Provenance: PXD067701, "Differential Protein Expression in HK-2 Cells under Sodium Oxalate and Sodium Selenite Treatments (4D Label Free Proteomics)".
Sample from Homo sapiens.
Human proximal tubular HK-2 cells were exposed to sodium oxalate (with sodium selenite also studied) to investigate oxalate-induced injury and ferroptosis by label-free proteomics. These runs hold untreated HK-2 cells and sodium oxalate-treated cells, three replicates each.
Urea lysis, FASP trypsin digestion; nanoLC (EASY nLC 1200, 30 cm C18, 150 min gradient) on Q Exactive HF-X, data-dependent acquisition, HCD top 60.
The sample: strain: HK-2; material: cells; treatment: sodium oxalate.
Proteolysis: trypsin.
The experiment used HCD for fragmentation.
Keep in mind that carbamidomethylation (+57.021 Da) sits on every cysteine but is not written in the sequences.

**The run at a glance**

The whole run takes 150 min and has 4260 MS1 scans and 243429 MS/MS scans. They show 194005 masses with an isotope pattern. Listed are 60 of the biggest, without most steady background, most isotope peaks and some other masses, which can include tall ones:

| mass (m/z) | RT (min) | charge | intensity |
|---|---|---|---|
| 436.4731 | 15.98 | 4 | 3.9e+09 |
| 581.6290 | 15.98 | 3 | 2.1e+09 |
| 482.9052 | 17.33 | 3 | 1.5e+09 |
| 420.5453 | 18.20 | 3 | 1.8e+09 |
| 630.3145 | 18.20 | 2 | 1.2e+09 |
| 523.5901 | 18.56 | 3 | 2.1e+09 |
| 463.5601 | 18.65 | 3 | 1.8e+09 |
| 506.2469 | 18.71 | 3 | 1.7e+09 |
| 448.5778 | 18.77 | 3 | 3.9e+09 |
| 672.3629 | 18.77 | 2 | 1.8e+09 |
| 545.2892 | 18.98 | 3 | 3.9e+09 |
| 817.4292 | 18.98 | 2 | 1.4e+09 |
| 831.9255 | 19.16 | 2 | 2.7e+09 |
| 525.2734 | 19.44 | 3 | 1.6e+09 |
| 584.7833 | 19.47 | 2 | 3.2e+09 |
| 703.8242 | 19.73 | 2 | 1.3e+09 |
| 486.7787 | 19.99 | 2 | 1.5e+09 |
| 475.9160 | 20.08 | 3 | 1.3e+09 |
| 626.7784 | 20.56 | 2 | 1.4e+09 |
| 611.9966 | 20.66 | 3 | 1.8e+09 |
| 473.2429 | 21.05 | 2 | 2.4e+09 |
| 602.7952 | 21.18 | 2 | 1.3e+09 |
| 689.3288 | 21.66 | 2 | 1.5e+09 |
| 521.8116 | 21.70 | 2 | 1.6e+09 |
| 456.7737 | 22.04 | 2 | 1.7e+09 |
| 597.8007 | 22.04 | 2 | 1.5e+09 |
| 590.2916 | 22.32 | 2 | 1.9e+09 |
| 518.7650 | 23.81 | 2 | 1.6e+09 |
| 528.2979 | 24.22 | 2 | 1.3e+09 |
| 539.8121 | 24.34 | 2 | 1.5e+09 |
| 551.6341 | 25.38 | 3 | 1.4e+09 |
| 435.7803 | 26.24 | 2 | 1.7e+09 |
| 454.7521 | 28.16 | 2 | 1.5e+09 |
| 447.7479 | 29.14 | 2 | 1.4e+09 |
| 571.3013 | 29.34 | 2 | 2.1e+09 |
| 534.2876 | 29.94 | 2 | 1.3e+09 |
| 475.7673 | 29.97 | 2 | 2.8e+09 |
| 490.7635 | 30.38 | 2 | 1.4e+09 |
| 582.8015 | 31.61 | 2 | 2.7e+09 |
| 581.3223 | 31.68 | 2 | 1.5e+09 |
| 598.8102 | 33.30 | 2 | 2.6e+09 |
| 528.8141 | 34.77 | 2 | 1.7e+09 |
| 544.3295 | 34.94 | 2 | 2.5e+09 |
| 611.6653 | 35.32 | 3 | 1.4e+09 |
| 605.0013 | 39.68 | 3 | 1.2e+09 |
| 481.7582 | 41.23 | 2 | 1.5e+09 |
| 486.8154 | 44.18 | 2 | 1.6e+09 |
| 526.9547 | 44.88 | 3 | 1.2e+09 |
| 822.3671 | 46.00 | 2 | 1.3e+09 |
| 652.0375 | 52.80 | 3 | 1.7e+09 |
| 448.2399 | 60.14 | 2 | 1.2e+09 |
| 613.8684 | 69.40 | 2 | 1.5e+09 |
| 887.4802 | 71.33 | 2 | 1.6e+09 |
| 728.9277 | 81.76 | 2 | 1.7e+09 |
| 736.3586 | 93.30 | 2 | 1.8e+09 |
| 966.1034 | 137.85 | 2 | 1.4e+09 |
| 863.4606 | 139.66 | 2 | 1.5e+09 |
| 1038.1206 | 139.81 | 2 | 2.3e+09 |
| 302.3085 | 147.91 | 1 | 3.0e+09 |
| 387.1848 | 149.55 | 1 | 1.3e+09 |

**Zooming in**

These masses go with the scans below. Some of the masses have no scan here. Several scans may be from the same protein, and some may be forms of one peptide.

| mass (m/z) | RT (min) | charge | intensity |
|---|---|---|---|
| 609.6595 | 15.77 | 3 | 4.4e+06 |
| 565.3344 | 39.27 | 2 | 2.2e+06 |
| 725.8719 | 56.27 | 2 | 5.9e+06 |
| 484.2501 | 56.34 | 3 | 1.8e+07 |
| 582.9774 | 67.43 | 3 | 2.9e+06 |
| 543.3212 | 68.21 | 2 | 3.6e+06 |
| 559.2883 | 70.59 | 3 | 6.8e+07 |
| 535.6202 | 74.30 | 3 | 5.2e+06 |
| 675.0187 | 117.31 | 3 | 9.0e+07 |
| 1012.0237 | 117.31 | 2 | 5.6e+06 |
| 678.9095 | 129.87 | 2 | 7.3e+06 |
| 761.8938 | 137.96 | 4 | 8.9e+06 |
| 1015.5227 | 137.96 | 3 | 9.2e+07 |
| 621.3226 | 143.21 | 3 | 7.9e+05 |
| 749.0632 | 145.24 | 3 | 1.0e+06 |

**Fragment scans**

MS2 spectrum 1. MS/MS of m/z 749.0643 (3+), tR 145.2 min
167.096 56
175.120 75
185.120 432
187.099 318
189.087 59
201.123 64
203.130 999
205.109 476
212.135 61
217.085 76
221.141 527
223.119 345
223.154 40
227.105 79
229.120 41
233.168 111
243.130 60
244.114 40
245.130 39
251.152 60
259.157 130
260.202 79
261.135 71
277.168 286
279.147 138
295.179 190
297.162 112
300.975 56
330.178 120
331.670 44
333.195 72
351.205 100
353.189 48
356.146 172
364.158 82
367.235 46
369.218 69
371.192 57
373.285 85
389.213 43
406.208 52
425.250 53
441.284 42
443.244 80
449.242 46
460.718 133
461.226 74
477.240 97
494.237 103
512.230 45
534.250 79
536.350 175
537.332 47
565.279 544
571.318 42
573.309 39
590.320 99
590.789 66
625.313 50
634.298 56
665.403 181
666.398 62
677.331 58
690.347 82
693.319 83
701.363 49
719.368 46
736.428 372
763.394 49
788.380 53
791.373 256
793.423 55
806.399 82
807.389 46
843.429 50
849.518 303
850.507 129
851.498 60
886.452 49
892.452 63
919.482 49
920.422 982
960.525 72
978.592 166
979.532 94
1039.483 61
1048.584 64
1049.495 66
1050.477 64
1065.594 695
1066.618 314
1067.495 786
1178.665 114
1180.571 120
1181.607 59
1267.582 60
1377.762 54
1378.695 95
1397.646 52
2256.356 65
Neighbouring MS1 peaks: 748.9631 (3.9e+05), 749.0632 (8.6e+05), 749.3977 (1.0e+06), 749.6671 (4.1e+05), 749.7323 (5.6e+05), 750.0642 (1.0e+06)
Matched peaks:
| m/z | ion |
|---|---|
| 223.154 | a(2) |
| 251.152 | b(2) |
| 260.202 | y(2) |
| 331.670 | b(6)++ |
| 333.195 | y(5)++ |
| 356.146 | internal-PEE |
| 373.285 | y(3) |
| 425.250 | y(7)++ |
| 460.718 | b(8)++ |
| 477.240 | internal-EFIS |
| 494.237 | b(4) |
| 534.250 | b(9)++ |
| 536.350 | y(4) |
| 565.279 | b(5) |
| 590.789 | b(10)++ |
| 634.298 | b(11)++ |
| 665.403 | y(5) |
| 719.368 | y(12)-NH3++ |
| 736.428 | y(6) |
| 791.373 | b(7) |
| 849.518 | y(7) |
| 920.422 | b(8) |
| 960.525 | y(8)-H2O |
| 1048.584 | y(9)-NH3 |
| 1049.495 | b(9)-H2O |
| 1050.477 | b(9)-NH3 |
| 1065.594 | y(9) |
| 1067.495 | b(9) |
| 1178.665 | y(10) |
| 1180.571 | b(10) |
| 1267.582 | b(11) |
ID: HIQDAPEEFISELAEYLIK
Reliability: fairly high, 90%

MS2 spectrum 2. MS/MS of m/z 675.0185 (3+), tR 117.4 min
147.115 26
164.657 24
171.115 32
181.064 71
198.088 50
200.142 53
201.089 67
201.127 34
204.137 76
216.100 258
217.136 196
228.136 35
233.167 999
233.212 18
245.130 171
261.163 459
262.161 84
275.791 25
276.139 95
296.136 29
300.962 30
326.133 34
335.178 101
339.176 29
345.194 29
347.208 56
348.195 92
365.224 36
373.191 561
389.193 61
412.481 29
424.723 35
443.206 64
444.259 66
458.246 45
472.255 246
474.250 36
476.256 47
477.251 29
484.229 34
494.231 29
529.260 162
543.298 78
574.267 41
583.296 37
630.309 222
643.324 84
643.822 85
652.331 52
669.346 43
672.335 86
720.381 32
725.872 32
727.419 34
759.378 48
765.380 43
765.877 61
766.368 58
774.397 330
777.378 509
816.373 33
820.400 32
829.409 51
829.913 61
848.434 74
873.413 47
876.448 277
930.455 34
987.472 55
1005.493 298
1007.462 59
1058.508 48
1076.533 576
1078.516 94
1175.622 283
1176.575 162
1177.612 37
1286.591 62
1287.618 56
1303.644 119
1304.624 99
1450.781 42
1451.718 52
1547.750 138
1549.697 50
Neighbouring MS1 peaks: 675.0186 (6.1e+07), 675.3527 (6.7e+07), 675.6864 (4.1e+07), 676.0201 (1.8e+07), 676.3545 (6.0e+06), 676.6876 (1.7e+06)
Matched peaks:
| m/z | ion |
|---|---|
| 147.115 | y(1) |
| 171.115 | internal-VA |
| 198.088 | internal-SQ-H2O |
| 200.142 | internal-QV-CO |
| 201.089 | internal-AE |
| 201.127 | internal-LS |
| 204.137 | y(2) |
| 216.100 | internal-SQ |
| 217.136 | internal-PF-CO |
| 228.136 | internal-QV |
| 233.167 | a(2) |
| 245.130 | internal-PF |
| 261.163 | b(2) |
| 276.139 | internal-FQ |
| 296.136 | internal-TGH |
| 326.133 | internal-GHM |
| 335.178 | y(3) |
| 348.195 | b(3) |
| 373.191 | internal-QPF |
| 389.193 | y(7)++ |
| 443.206 | internal-FTGH |
| 458.246 | b(4)-H2O |
| 476.256 | b(4) |
| 529.260 | y(5) |
| 543.298 | internal-PFQVA |
| 630.309 | y(6) |
| 643.324 | y(12)-H2O++ |
| 643.822 | y(12)-NH3++ |
| 652.331 | y(12)++ |
| 669.346 | p-NH3+++ |
| 720.381 | b(6) |
| 725.872 | y(13)++ |
| 759.378 | y(7)-H2O |
| 765.380 | y(14)-H2O++ |
| 765.877 | y(14)-NH3++ |
| 774.397 | y(14)++ |
| 777.378 | y(7) |
| 829.409 | y(15)-H2O++ |
| 829.913 | y(15)-NH3++ |
| 848.434 | b(7) |
| 876.448 | y(8) |
| 930.455 | b(17)-NH3++ |
| 987.472 | y(9)-H2O |
| 1005.493 | y(9) |
| 1058.508 | y(10)-H2O |
| 1076.533 | y(10) |
| 1303.644 | y(12) |
ID: FLSQPFQVAEVFTGHMGK
Reliability: high, 99%
Protein: ATP synthase F(1) complex subunit beta, mitochondrial (ATP5F1B, P06576)

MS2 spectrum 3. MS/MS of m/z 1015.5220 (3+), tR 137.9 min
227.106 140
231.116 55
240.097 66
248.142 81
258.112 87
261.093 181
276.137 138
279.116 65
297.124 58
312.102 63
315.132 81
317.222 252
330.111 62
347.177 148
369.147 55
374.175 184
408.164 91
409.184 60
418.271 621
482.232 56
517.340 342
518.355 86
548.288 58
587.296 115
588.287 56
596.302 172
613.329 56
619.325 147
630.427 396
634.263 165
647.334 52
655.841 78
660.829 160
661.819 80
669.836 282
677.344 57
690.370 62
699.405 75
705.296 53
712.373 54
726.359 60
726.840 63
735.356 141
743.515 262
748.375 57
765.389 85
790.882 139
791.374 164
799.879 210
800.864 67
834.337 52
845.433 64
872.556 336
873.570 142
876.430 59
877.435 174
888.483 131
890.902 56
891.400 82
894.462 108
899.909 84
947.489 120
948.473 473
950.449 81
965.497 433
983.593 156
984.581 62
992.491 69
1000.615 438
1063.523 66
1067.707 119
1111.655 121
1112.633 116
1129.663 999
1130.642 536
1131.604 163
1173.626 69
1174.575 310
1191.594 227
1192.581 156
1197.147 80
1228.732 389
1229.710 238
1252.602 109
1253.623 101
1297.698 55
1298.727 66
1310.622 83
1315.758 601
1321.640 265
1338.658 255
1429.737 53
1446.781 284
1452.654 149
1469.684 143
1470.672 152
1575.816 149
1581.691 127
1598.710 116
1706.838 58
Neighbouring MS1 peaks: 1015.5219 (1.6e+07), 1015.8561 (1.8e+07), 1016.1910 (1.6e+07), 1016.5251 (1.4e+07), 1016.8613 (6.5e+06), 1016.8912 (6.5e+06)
Matched peaks:
| m/z | ion |
|---|---|
| 227.106 | internal-PE |
| 248.142 | a(2) |
| 258.112 | internal-EQ |
| 261.093 | internal-ME |
| 276.137 | b(2) |
| 317.222 | y(3) |
| 347.177 | b(3) |
| 374.175 | internal-PEF |
| 408.164 | internal-EFM |
| 409.184 | internal-HAEA |
| 418.271 | y(4) |
| 517.340 | y(5) |
| 548.288 | internal-PIHAE |
| 587.296 | b(11)-H2O++ |
| 596.302 | b(11)++ |
| 619.325 | internal-PIHAEA |
| 630.427 | y(6) |
| 634.263 | internal-PEFME |
| 660.829 | b(12)-H2O++ |
| 669.836 | b(12)++ |
| 677.344 | b(6)-NH3 |
| 726.359 | b(13)-H2O++ |
| 726.840 | b(13)-NH3++ |
| 735.356 | b(13)++ |
| 743.515 | y(7) |
| 748.375 | b(7)-NH3 |
| 790.882 | b(14)-H2O++ |
| 791.374 | b(14)-NH3++ |
| 799.879 | b(14)++ |
| 845.433 | y(15)-NH3++ |
| 872.556 | y(8) |
| 877.435 | b(8)-NH3 |
| 894.462 | b(8) |
| 899.909 | b(16)-H2O++ |
| 947.489 | b(9)-H2O |
| 948.473 | b(9)-NH3 |
| 965.497 | b(9) |
| 983.593 | y(9)-NH3 |
| 1000.615 | y(9) |
| 1111.655 | y(10)-H2O |
| 1112.633 | y(10)-NH3 |
| 1129.663 | y(10) |
| 1174.575 | b(11)-NH3 |
| 1191.594 | b(11) |
| 1228.732 | y(11) |
| 1298.727 | y(12)-NH3 |
| 1315.758 | y(12) |
| 1321.640 | b(12)-NH3 |
| 1338.658 | b(12) |
| 1446.781 | y(13) |
| 1469.684 | b(13) |
ID: QFAPIHAEAPEFMEMSVEQEILVTGIK
Reliability: high, 99%
Protein: ATP synthase F(1) complex subunit beta, mitochondrial (ATP5F1B, P06576)

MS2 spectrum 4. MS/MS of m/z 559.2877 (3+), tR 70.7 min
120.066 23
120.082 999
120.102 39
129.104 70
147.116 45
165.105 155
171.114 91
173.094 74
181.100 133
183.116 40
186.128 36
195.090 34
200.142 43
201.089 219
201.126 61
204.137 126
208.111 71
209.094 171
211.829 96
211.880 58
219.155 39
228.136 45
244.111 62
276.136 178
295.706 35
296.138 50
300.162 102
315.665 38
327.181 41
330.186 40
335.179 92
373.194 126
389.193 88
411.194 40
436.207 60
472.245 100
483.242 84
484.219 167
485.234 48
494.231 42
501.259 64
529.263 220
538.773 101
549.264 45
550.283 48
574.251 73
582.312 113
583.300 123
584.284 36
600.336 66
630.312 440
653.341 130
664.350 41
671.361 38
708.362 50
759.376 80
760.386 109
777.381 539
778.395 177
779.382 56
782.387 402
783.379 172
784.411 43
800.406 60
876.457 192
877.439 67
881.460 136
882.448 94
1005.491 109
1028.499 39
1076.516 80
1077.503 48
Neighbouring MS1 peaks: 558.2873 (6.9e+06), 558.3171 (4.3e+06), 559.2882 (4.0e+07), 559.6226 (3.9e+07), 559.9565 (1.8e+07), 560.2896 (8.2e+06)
Against scan 2, the neutral mass is about 347.19 Da lighter. The peaks in common include that scan's y(2), y(3), y(5), y(6), y(7), y(7)++, y(8) and y(9). Shifted by that mass: that scan's b(6) to 373.194 (b(3) here).
Matched peaks:
| m/z | ion |
|---|---|
| 120.082 | immonium F |
| 129.104 | y(1)-H2O |
| 147.116 | y(1) |
| 171.114 | internal-VA |
| 173.094 | internal-AE-CO |
| 186.128 | y(2)-H2O |
| 195.090 | internal-GH |
| 200.142 | internal-QV-CO |
| 201.089 | internal-AE |
| 204.137 | y(2) |
| 208.111 | b(2)-H2O |
| 209.094 | b(2)-NH3 |
| 228.136 | internal-QV |
| 276.136 | internal-FQ |
| 296.138 | internal-TGH |
| 300.162 | internal-VAE |
| 315.665 | y(6)++ |
| 335.179 | y(3) |
| 373.194 | b(3) |
| 389.193 | y(7)++ |
| 472.245 | y(4) |
| 483.242 | b(4)-H2O |
| 484.219 | b(4)-NH3 |
| 501.259 | b(4) |
| 529.263 | y(5) |
| 538.773 | y(10)++ |
| 582.312 | b(5)-H2O |
| 583.300 | b(5)-NH3 |
| 630.312 | y(6) |
| 653.341 | b(6)-H2O |
| 671.361 | b(6) |
| 759.376 | y(7)-H2O |
| 777.381 | y(7) |
| 782.387 | b(7)-H2O |
| 783.379 | b(7)-NH3 |
| 800.406 | b(7) |
| 876.457 | y(8) |
| 881.460 | b(8)-H2O |
| 882.448 | b(8)-NH3 |
| 1005.491 | y(9) |
ID: QPFQVAEVFTGHMGK
Reliability: high, 99%
Protein: ATP synthase F(1) complex subunit beta, mitochondrial (ATP5F1B, P06576)

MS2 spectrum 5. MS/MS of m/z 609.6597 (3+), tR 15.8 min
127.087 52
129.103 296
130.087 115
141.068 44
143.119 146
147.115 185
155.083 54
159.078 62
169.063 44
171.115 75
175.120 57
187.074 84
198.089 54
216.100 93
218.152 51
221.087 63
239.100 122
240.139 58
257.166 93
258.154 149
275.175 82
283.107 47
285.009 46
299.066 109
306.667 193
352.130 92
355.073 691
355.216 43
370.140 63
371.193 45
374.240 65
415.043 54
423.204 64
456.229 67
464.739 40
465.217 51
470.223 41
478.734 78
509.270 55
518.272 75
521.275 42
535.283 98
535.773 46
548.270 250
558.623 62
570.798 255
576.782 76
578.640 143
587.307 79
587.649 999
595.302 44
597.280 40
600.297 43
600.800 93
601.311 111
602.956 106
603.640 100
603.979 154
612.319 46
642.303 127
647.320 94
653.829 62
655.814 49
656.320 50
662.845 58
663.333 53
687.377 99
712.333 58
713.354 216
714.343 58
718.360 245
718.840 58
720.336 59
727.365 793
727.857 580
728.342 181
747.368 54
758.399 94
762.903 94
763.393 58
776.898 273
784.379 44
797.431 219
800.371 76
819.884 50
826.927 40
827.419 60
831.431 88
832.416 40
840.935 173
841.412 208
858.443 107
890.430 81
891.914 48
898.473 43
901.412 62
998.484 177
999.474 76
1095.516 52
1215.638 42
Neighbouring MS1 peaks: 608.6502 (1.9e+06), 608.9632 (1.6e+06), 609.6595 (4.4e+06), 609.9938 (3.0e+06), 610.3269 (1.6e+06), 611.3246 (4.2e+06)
Matched peaks:
| m/z | ion |
|---|---|
| 129.103 | y(1)-H2O |
| 130.087 | y(1)-NH3 |
| 147.115 | y(1) |
| 257.166 | y(2)-H2O |
| 275.175 | y(2) |
| 306.667 | b(5)++ |
| 371.193 | y(7)-NH3++ |
| 374.240 | y(3) |
| 456.229 | internal-RPSD |
| 470.223 | b(8)-NH3++ |
| 478.734 | b(8)++ |
| 535.283 | b(9)++ |
| 570.798 | b(10)++ |
| 595.302 | b(5)-NH3 |
| 603.640 | p-H2O+++ |
| 603.979 | p-NH3+++ |
| 612.319 | b(5) |
| 653.829 | b(12)-H2O++ |
| 662.845 | b(12)++ |
| 687.377 | y(6) |
| 718.360 | b(13)-H2O++ |
| 718.840 | b(13)-NH3++ |
| 727.365 | b(13)++ |
| 758.399 | y(7) |
| 776.898 | b(14)++ |
| 826.927 | y(15)-H2O++ |
| 827.419 | y(15)-NH3++ |
| 832.416 | b(15)-NH3++ |
| 840.935 | b(15)++ |
| 1215.638 | y(11) |
ID: RRPSDENTIAPSEVQK
Reliability: high, 99%
Protein: Liprin-beta-1 (PPFIBP1, Q86W92)

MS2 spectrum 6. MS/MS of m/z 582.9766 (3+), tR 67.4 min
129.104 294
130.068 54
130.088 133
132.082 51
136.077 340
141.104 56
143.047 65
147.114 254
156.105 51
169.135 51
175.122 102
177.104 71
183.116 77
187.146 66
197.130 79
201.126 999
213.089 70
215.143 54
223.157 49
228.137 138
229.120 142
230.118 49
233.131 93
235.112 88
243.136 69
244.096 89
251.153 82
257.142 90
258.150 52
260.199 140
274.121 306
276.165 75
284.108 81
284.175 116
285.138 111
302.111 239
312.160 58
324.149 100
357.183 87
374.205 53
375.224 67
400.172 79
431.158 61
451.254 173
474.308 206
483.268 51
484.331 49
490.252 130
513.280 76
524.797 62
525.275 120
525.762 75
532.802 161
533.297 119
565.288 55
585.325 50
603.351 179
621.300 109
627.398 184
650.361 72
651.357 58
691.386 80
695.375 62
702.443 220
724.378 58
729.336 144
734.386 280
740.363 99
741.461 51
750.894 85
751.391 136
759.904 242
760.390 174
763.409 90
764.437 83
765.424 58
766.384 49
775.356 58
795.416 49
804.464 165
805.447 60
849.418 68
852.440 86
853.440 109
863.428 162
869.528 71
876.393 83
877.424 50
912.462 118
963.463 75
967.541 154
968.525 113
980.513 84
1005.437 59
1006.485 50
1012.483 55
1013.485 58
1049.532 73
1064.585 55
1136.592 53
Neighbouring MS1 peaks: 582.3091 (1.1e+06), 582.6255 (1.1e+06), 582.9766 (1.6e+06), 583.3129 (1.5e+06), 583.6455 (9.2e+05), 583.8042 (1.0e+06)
Matched peaks:
| m/z | ion |
|---|---|
| 129.104 | y(1)-H2O |
| 130.088 | y(1)-NH3 |
| 147.114 | y(1) |
| 201.126 | a(2) |
| 229.120 | b(2) |
| 257.142 | y(4)++ |
| 284.175 | y(2) |
| 513.280 | y(4) |
| 525.275 | y(8)++ |
| 695.375 | y(11)++ |
| 750.894 | y(12)-H2O++ |
| 751.391 | y(12)-NH3++ |
| 759.904 | y(12)++ |
| 912.462 | y(7) |
| 1049.532 | y(8) |
ID: DIENILHWNVTQHK
Reliability: high, 99%
Protein: Cytoplasmic aconitate hydratase (ACO1, P21399)

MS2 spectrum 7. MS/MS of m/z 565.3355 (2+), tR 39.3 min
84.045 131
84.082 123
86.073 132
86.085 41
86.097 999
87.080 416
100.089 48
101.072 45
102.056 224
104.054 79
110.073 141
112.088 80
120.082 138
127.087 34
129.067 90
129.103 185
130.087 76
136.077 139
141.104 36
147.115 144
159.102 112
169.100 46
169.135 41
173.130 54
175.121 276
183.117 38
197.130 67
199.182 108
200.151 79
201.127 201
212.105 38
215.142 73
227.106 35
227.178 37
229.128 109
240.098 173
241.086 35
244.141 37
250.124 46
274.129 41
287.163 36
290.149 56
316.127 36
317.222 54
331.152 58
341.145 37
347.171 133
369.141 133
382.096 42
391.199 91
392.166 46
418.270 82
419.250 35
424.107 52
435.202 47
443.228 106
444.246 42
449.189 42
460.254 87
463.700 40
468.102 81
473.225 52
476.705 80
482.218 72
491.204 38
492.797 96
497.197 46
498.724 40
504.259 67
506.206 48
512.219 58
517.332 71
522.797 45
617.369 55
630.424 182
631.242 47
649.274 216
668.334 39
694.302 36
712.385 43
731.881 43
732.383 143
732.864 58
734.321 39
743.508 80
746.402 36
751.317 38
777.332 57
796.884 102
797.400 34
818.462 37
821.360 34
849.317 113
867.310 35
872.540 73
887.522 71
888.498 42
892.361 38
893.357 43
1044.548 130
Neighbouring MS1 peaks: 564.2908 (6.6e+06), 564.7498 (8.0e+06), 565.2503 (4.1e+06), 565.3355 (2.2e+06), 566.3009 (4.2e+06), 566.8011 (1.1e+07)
Relative to scan 3, this peptide measures about 1914.89 Da lighter. Recurring here: that scan's y(3), y(4), y(5), y(6), y(7) and y(8).
Matched peaks:
| m/z | ion |
|---|---|
| 84.045 | immonium E-H2O |
| 84.082 | immonium K-NH3 |
| 86.097 | immonium L/I |
| 101.072 | immonium Q |
| 102.056 | a(1) |
| 129.103 | y(1)-H2O |
| 130.087 | y(1)-NH3 |
| 147.115 | y(1) |
| 240.098 | b(2)-H2O |
| 241.086 | b(2)-NH3 |
| 317.222 | y(3) |
| 369.141 | b(3)-H2O |
| 418.270 | y(4) |
| 482.218 | b(4)-H2O |
| 517.332 | y(5) |
| 630.424 | y(6) |
| 712.385 | b(6) |
| 743.508 | y(7) |
| 872.540 | y(8) |
ID: EQEILVTGIK
Reliability: high, 99%
Protein: ATP synthase F(1) complex subunit beta, mitochondrial (ATP5F1B, P06576)

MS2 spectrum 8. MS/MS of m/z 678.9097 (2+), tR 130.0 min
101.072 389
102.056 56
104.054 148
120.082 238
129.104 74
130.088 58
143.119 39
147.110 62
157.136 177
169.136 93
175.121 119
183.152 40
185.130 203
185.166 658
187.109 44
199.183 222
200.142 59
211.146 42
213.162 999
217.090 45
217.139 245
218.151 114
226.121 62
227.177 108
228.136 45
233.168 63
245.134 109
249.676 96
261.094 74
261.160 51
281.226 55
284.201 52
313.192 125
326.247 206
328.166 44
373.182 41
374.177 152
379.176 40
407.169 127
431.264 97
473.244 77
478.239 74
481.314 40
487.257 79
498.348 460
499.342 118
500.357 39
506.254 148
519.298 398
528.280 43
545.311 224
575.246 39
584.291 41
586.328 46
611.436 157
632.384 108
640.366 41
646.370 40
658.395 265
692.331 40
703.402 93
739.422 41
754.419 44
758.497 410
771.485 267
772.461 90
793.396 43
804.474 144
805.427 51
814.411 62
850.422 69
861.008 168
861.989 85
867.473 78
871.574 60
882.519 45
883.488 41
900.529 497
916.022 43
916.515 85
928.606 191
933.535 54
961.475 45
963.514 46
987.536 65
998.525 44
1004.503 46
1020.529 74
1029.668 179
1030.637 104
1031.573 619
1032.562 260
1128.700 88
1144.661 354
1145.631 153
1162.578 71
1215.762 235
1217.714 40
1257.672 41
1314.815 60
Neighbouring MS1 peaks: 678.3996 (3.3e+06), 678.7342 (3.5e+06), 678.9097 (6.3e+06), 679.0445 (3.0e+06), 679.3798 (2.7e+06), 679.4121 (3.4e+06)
Matched peaks:
| m/z | ion |
|---|---|
| 102.056 | immonium E |
| 104.054 | immonium M |
| 129.104 | y(1)-H2O |
| 130.088 | y(1)-NH3 |
| 147.110 | y(1) |
| 185.166 | a(2) |
| 200.142 | y(2)-H2O |
| 213.162 | b(2) |
| 218.151 | y(2) |
| 326.247 | b(3) |
| 328.166 | internal-NNV |
| 374.177 | internal-IME |
| 431.264 | y(4) |
| 528.280 | y(5)-NH3 |
| 545.311 | y(5) |
| 586.328 | b(5) |
| 658.395 | y(6) |
| 771.485 | y(7) |
| 882.519 | y(8)-H2O |
| 883.488 | y(8)-NH3 |
| 900.529 | y(8) |
| 1031.573 | y(9) |
| 1144.661 | y(10) |
ID: VLIMELINNVAK
Reliability: high, 99%
Protein: ATP synthase F(1) complex subunit beta, mitochondrial (ATP5F1B, P06576)

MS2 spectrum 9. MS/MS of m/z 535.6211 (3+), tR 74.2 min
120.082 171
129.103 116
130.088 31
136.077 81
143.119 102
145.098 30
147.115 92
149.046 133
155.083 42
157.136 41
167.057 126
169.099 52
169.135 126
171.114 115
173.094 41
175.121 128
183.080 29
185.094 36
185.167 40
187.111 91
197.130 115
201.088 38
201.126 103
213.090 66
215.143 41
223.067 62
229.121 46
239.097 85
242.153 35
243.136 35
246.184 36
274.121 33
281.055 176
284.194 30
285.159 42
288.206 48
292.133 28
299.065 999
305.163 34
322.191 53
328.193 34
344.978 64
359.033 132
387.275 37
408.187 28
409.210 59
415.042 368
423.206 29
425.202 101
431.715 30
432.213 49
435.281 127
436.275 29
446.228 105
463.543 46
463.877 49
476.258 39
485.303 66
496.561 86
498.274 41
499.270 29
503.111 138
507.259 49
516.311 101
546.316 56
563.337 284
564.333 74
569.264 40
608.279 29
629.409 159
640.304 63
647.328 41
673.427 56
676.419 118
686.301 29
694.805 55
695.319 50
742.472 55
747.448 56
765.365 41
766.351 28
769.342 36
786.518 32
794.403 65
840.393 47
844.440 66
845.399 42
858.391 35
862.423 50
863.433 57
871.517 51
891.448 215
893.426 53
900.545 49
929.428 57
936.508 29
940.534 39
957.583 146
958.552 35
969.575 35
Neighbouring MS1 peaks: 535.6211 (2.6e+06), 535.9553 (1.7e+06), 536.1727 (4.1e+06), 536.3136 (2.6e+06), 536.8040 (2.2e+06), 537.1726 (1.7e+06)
Matched peaks: no ion series assigned
ID: unidentified

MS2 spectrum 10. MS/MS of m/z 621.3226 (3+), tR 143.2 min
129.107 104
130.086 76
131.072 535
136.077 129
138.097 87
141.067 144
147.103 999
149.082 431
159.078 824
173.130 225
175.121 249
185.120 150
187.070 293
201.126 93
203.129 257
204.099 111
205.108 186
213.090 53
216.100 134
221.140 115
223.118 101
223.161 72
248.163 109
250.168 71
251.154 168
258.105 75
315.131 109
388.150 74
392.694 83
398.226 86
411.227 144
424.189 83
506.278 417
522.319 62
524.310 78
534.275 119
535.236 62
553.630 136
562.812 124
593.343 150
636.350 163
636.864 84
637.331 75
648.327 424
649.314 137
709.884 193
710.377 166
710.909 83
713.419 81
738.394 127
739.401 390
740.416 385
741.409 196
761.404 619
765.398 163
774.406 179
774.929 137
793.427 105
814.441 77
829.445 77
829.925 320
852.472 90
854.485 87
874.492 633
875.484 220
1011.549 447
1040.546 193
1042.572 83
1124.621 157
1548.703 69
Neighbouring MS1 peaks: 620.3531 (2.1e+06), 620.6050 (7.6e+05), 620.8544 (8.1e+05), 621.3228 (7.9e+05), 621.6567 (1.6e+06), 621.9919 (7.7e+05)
Matched peaks:
| m/z | ion |
|---|---|
| 159.078 | a(2) |
| 175.121 | y(1) |
| 187.070 | b(2) |
| 315.131 | b(3) |
| 424.189 | internal-EFF |
| 506.278 | y(8)++ |
| 534.275 | y(4) |
| 562.812 | y(9)++ |
| 636.350 | y(10)++ |
| 709.884 | y(11)++ |
| 761.404 | y(6) |
| 765.398 | y(12)-H2O++ |
| 774.406 | y(12)++ |
| 829.445 | y(13)-H2O++ |
| 829.925 | y(13)-NH3++ |
| 874.492 | y(7) |
| 1011.549 | y(8) |
| 1124.621 | y(9) |
ID: DAQEFFLHLINMVER
Reliability: high, 99%
Protein: Ubiquitin carboxyl-terminal hydrolase 5 (USP5, P45974)

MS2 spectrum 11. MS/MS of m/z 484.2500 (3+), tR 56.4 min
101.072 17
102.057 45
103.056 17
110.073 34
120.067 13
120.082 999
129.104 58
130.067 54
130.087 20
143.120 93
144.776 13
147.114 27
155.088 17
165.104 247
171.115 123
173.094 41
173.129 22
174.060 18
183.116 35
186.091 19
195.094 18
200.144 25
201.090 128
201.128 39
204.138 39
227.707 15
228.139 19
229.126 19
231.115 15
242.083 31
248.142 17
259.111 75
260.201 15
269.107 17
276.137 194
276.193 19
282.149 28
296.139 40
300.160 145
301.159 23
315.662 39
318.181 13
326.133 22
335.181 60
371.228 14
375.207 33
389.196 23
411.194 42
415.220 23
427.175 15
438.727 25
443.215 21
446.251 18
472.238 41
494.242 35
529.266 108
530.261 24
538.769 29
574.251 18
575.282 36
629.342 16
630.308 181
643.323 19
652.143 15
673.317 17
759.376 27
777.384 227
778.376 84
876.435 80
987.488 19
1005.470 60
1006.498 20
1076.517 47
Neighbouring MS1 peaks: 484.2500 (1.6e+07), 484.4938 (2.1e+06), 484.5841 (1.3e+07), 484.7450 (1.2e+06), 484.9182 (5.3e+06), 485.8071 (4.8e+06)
Against scan 4, the neutral mass is about 225.11 Da lighter. Recurring here: scan 4's y(4), y(5), y(6), y(6)++, y(7), y(7)++, y(9) and y(10)++. Moved by the same mass: scan 4's b(6) to 446.251 (b(4) here), b(7) to 575.282 (b(5) here).
Matched peaks:
| m/z | ion |
|---|---|
| 101.072 | immonium Q |
| 102.057 | immonium E |
| 110.073 | immonium H |
| 120.082 | immonium F |
| 129.104 | y(1)-H2O |
| 130.087 | y(1)-NH3 |
| 143.120 | internal-VA-CO |
| 147.114 | y(1) |
| 171.115 | internal-VA |
| 173.094 | internal-AE-CO |
| 201.090 | internal-AE |
| 204.138 | y(2) |
| 248.142 | a(2) |
| 259.111 | b(2)-NH3 |
| 269.107 | internal-HM |
| 276.137 | b(2) |
| 282.149 | internal-VAE-H2O |
| 296.139 | internal-TGH |
| 300.160 | internal-VAE |
| 315.662 | y(6)++ |
| 326.133 | internal-GHM |
| 335.181 | y(3) |
| 375.207 | b(3) |
| 389.196 | y(7)++ |
| 438.727 | y(8)++ |
| 446.251 | b(4) |
| 472.238 | y(4) |
| 494.242 | y(9)-H2O++ |
| 529.266 | y(5) |
| 530.261 | y(10)-NH3++ |
| 538.769 | y(10)++ |
| 575.282 | b(5) |
| 630.308 | y(6) |
| 643.323 | y(12)-H2O++ |
| 759.376 | y(7)-H2O |
| 777.384 | y(7) |
| 876.435 | y(8) |
| 987.488 | y(9)-H2O |
| 1005.470 | y(9) |
| 1076.517 | y(10) |
ID: FQVAEVFTGHMGK
Reliability: high, 99%
Protein: ATP synthase F(1) complex subunit beta, mitochondrial (ATP5F1B, P06576)

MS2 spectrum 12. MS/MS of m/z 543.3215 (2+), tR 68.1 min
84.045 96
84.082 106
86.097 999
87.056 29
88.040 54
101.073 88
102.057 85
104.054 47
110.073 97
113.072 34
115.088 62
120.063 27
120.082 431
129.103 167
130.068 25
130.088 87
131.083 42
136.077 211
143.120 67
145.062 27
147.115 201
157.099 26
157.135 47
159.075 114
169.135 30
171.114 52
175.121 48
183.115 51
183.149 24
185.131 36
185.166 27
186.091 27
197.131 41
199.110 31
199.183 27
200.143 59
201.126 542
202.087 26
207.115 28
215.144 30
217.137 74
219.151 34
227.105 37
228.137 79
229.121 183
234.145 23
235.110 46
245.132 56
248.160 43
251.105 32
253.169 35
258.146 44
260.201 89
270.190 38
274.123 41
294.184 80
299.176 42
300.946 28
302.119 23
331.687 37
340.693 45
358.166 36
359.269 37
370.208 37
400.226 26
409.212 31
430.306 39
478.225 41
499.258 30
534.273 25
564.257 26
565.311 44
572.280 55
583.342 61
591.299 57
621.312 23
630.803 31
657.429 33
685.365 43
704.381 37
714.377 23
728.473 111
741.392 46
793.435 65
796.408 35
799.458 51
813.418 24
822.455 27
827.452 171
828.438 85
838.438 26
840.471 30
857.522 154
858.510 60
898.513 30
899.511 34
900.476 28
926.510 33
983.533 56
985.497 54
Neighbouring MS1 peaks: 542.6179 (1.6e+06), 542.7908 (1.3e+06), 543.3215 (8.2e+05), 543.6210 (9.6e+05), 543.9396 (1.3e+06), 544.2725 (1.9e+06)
Matched peaks:
| m/z | ion |
|---|---|
| 84.045 | immonium E-H2O |
| 84.082 | immonium K-NH3 |
| 86.097 | immonium L/I |
| 87.056 | immonium N |
| 88.040 | a(1) |
| 102.057 | immonium E |
| 129.103 | y(1)-H2O |
| 130.088 | y(1)-NH3 |
| 147.115 | y(1) |
| 201.126 | a(2) |
| 229.121 | b(2) |
| 260.201 | y(2) |
| 299.176 | internal-ANL |
| 358.166 | b(3) |
| 359.269 | y(3) |
| 430.306 | y(4) |
| 657.429 | y(6) |
| 728.473 | y(7) |
| 857.522 | y(8) |
ID: DLEANLAVLK
Reliability: high, 99%
Protein: Eukaryotic translation initiation factor 3 subunit K (EIF3K, Q9UBQ5)

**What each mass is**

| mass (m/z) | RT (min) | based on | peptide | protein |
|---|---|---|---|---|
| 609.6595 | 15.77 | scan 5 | RRPSDENTIAPSEVQK | PPFIBP1 |
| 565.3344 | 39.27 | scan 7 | EQEILVTGIK | ATP5F1B |
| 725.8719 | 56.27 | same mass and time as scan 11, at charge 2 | FQVAEVFTGHMGK | ATP5F1B |
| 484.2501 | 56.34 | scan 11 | FQVAEVFTGHMGK | ATP5F1B |
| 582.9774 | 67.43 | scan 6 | DIENILHWNVTQHK | ACO1 |
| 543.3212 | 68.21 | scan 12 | DLEANLAVLK | EIF3K |
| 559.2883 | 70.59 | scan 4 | QPFQVAEVFTGHMGK | ATP5F1B |
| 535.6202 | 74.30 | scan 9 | unknown | - |
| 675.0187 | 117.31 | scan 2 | FLSQPFQVAEVFTGHMGK | ATP5F1B |
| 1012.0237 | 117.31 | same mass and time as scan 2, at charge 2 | FLSQPFQVAEVFTGHMGK | ATP5F1B |
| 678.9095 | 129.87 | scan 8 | VLIMELINNVAK | ATP5F1B |
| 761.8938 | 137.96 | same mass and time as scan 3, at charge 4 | QFAPIHAEAPEFMEMSVEQEILVTGIK | ATP5F1B |
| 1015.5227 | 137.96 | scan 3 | QFAPIHAEAPEFMEMSVEQEILVTGIK | ATP5F1B |
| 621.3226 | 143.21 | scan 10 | DAQEFFLHLINMVER | USP5 |
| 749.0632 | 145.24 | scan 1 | HIQDAPEEFISELAEYLIK | - |

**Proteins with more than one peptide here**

- Scans 2, 3, 4, 7, 8 and 11: 6 peptides of ATP synthase F(1) complex subunit beta, mitochondrial (ATP5F1B, P06576). These scans cover residues 162-188, 214-225 and 463-480 of its 529 residues.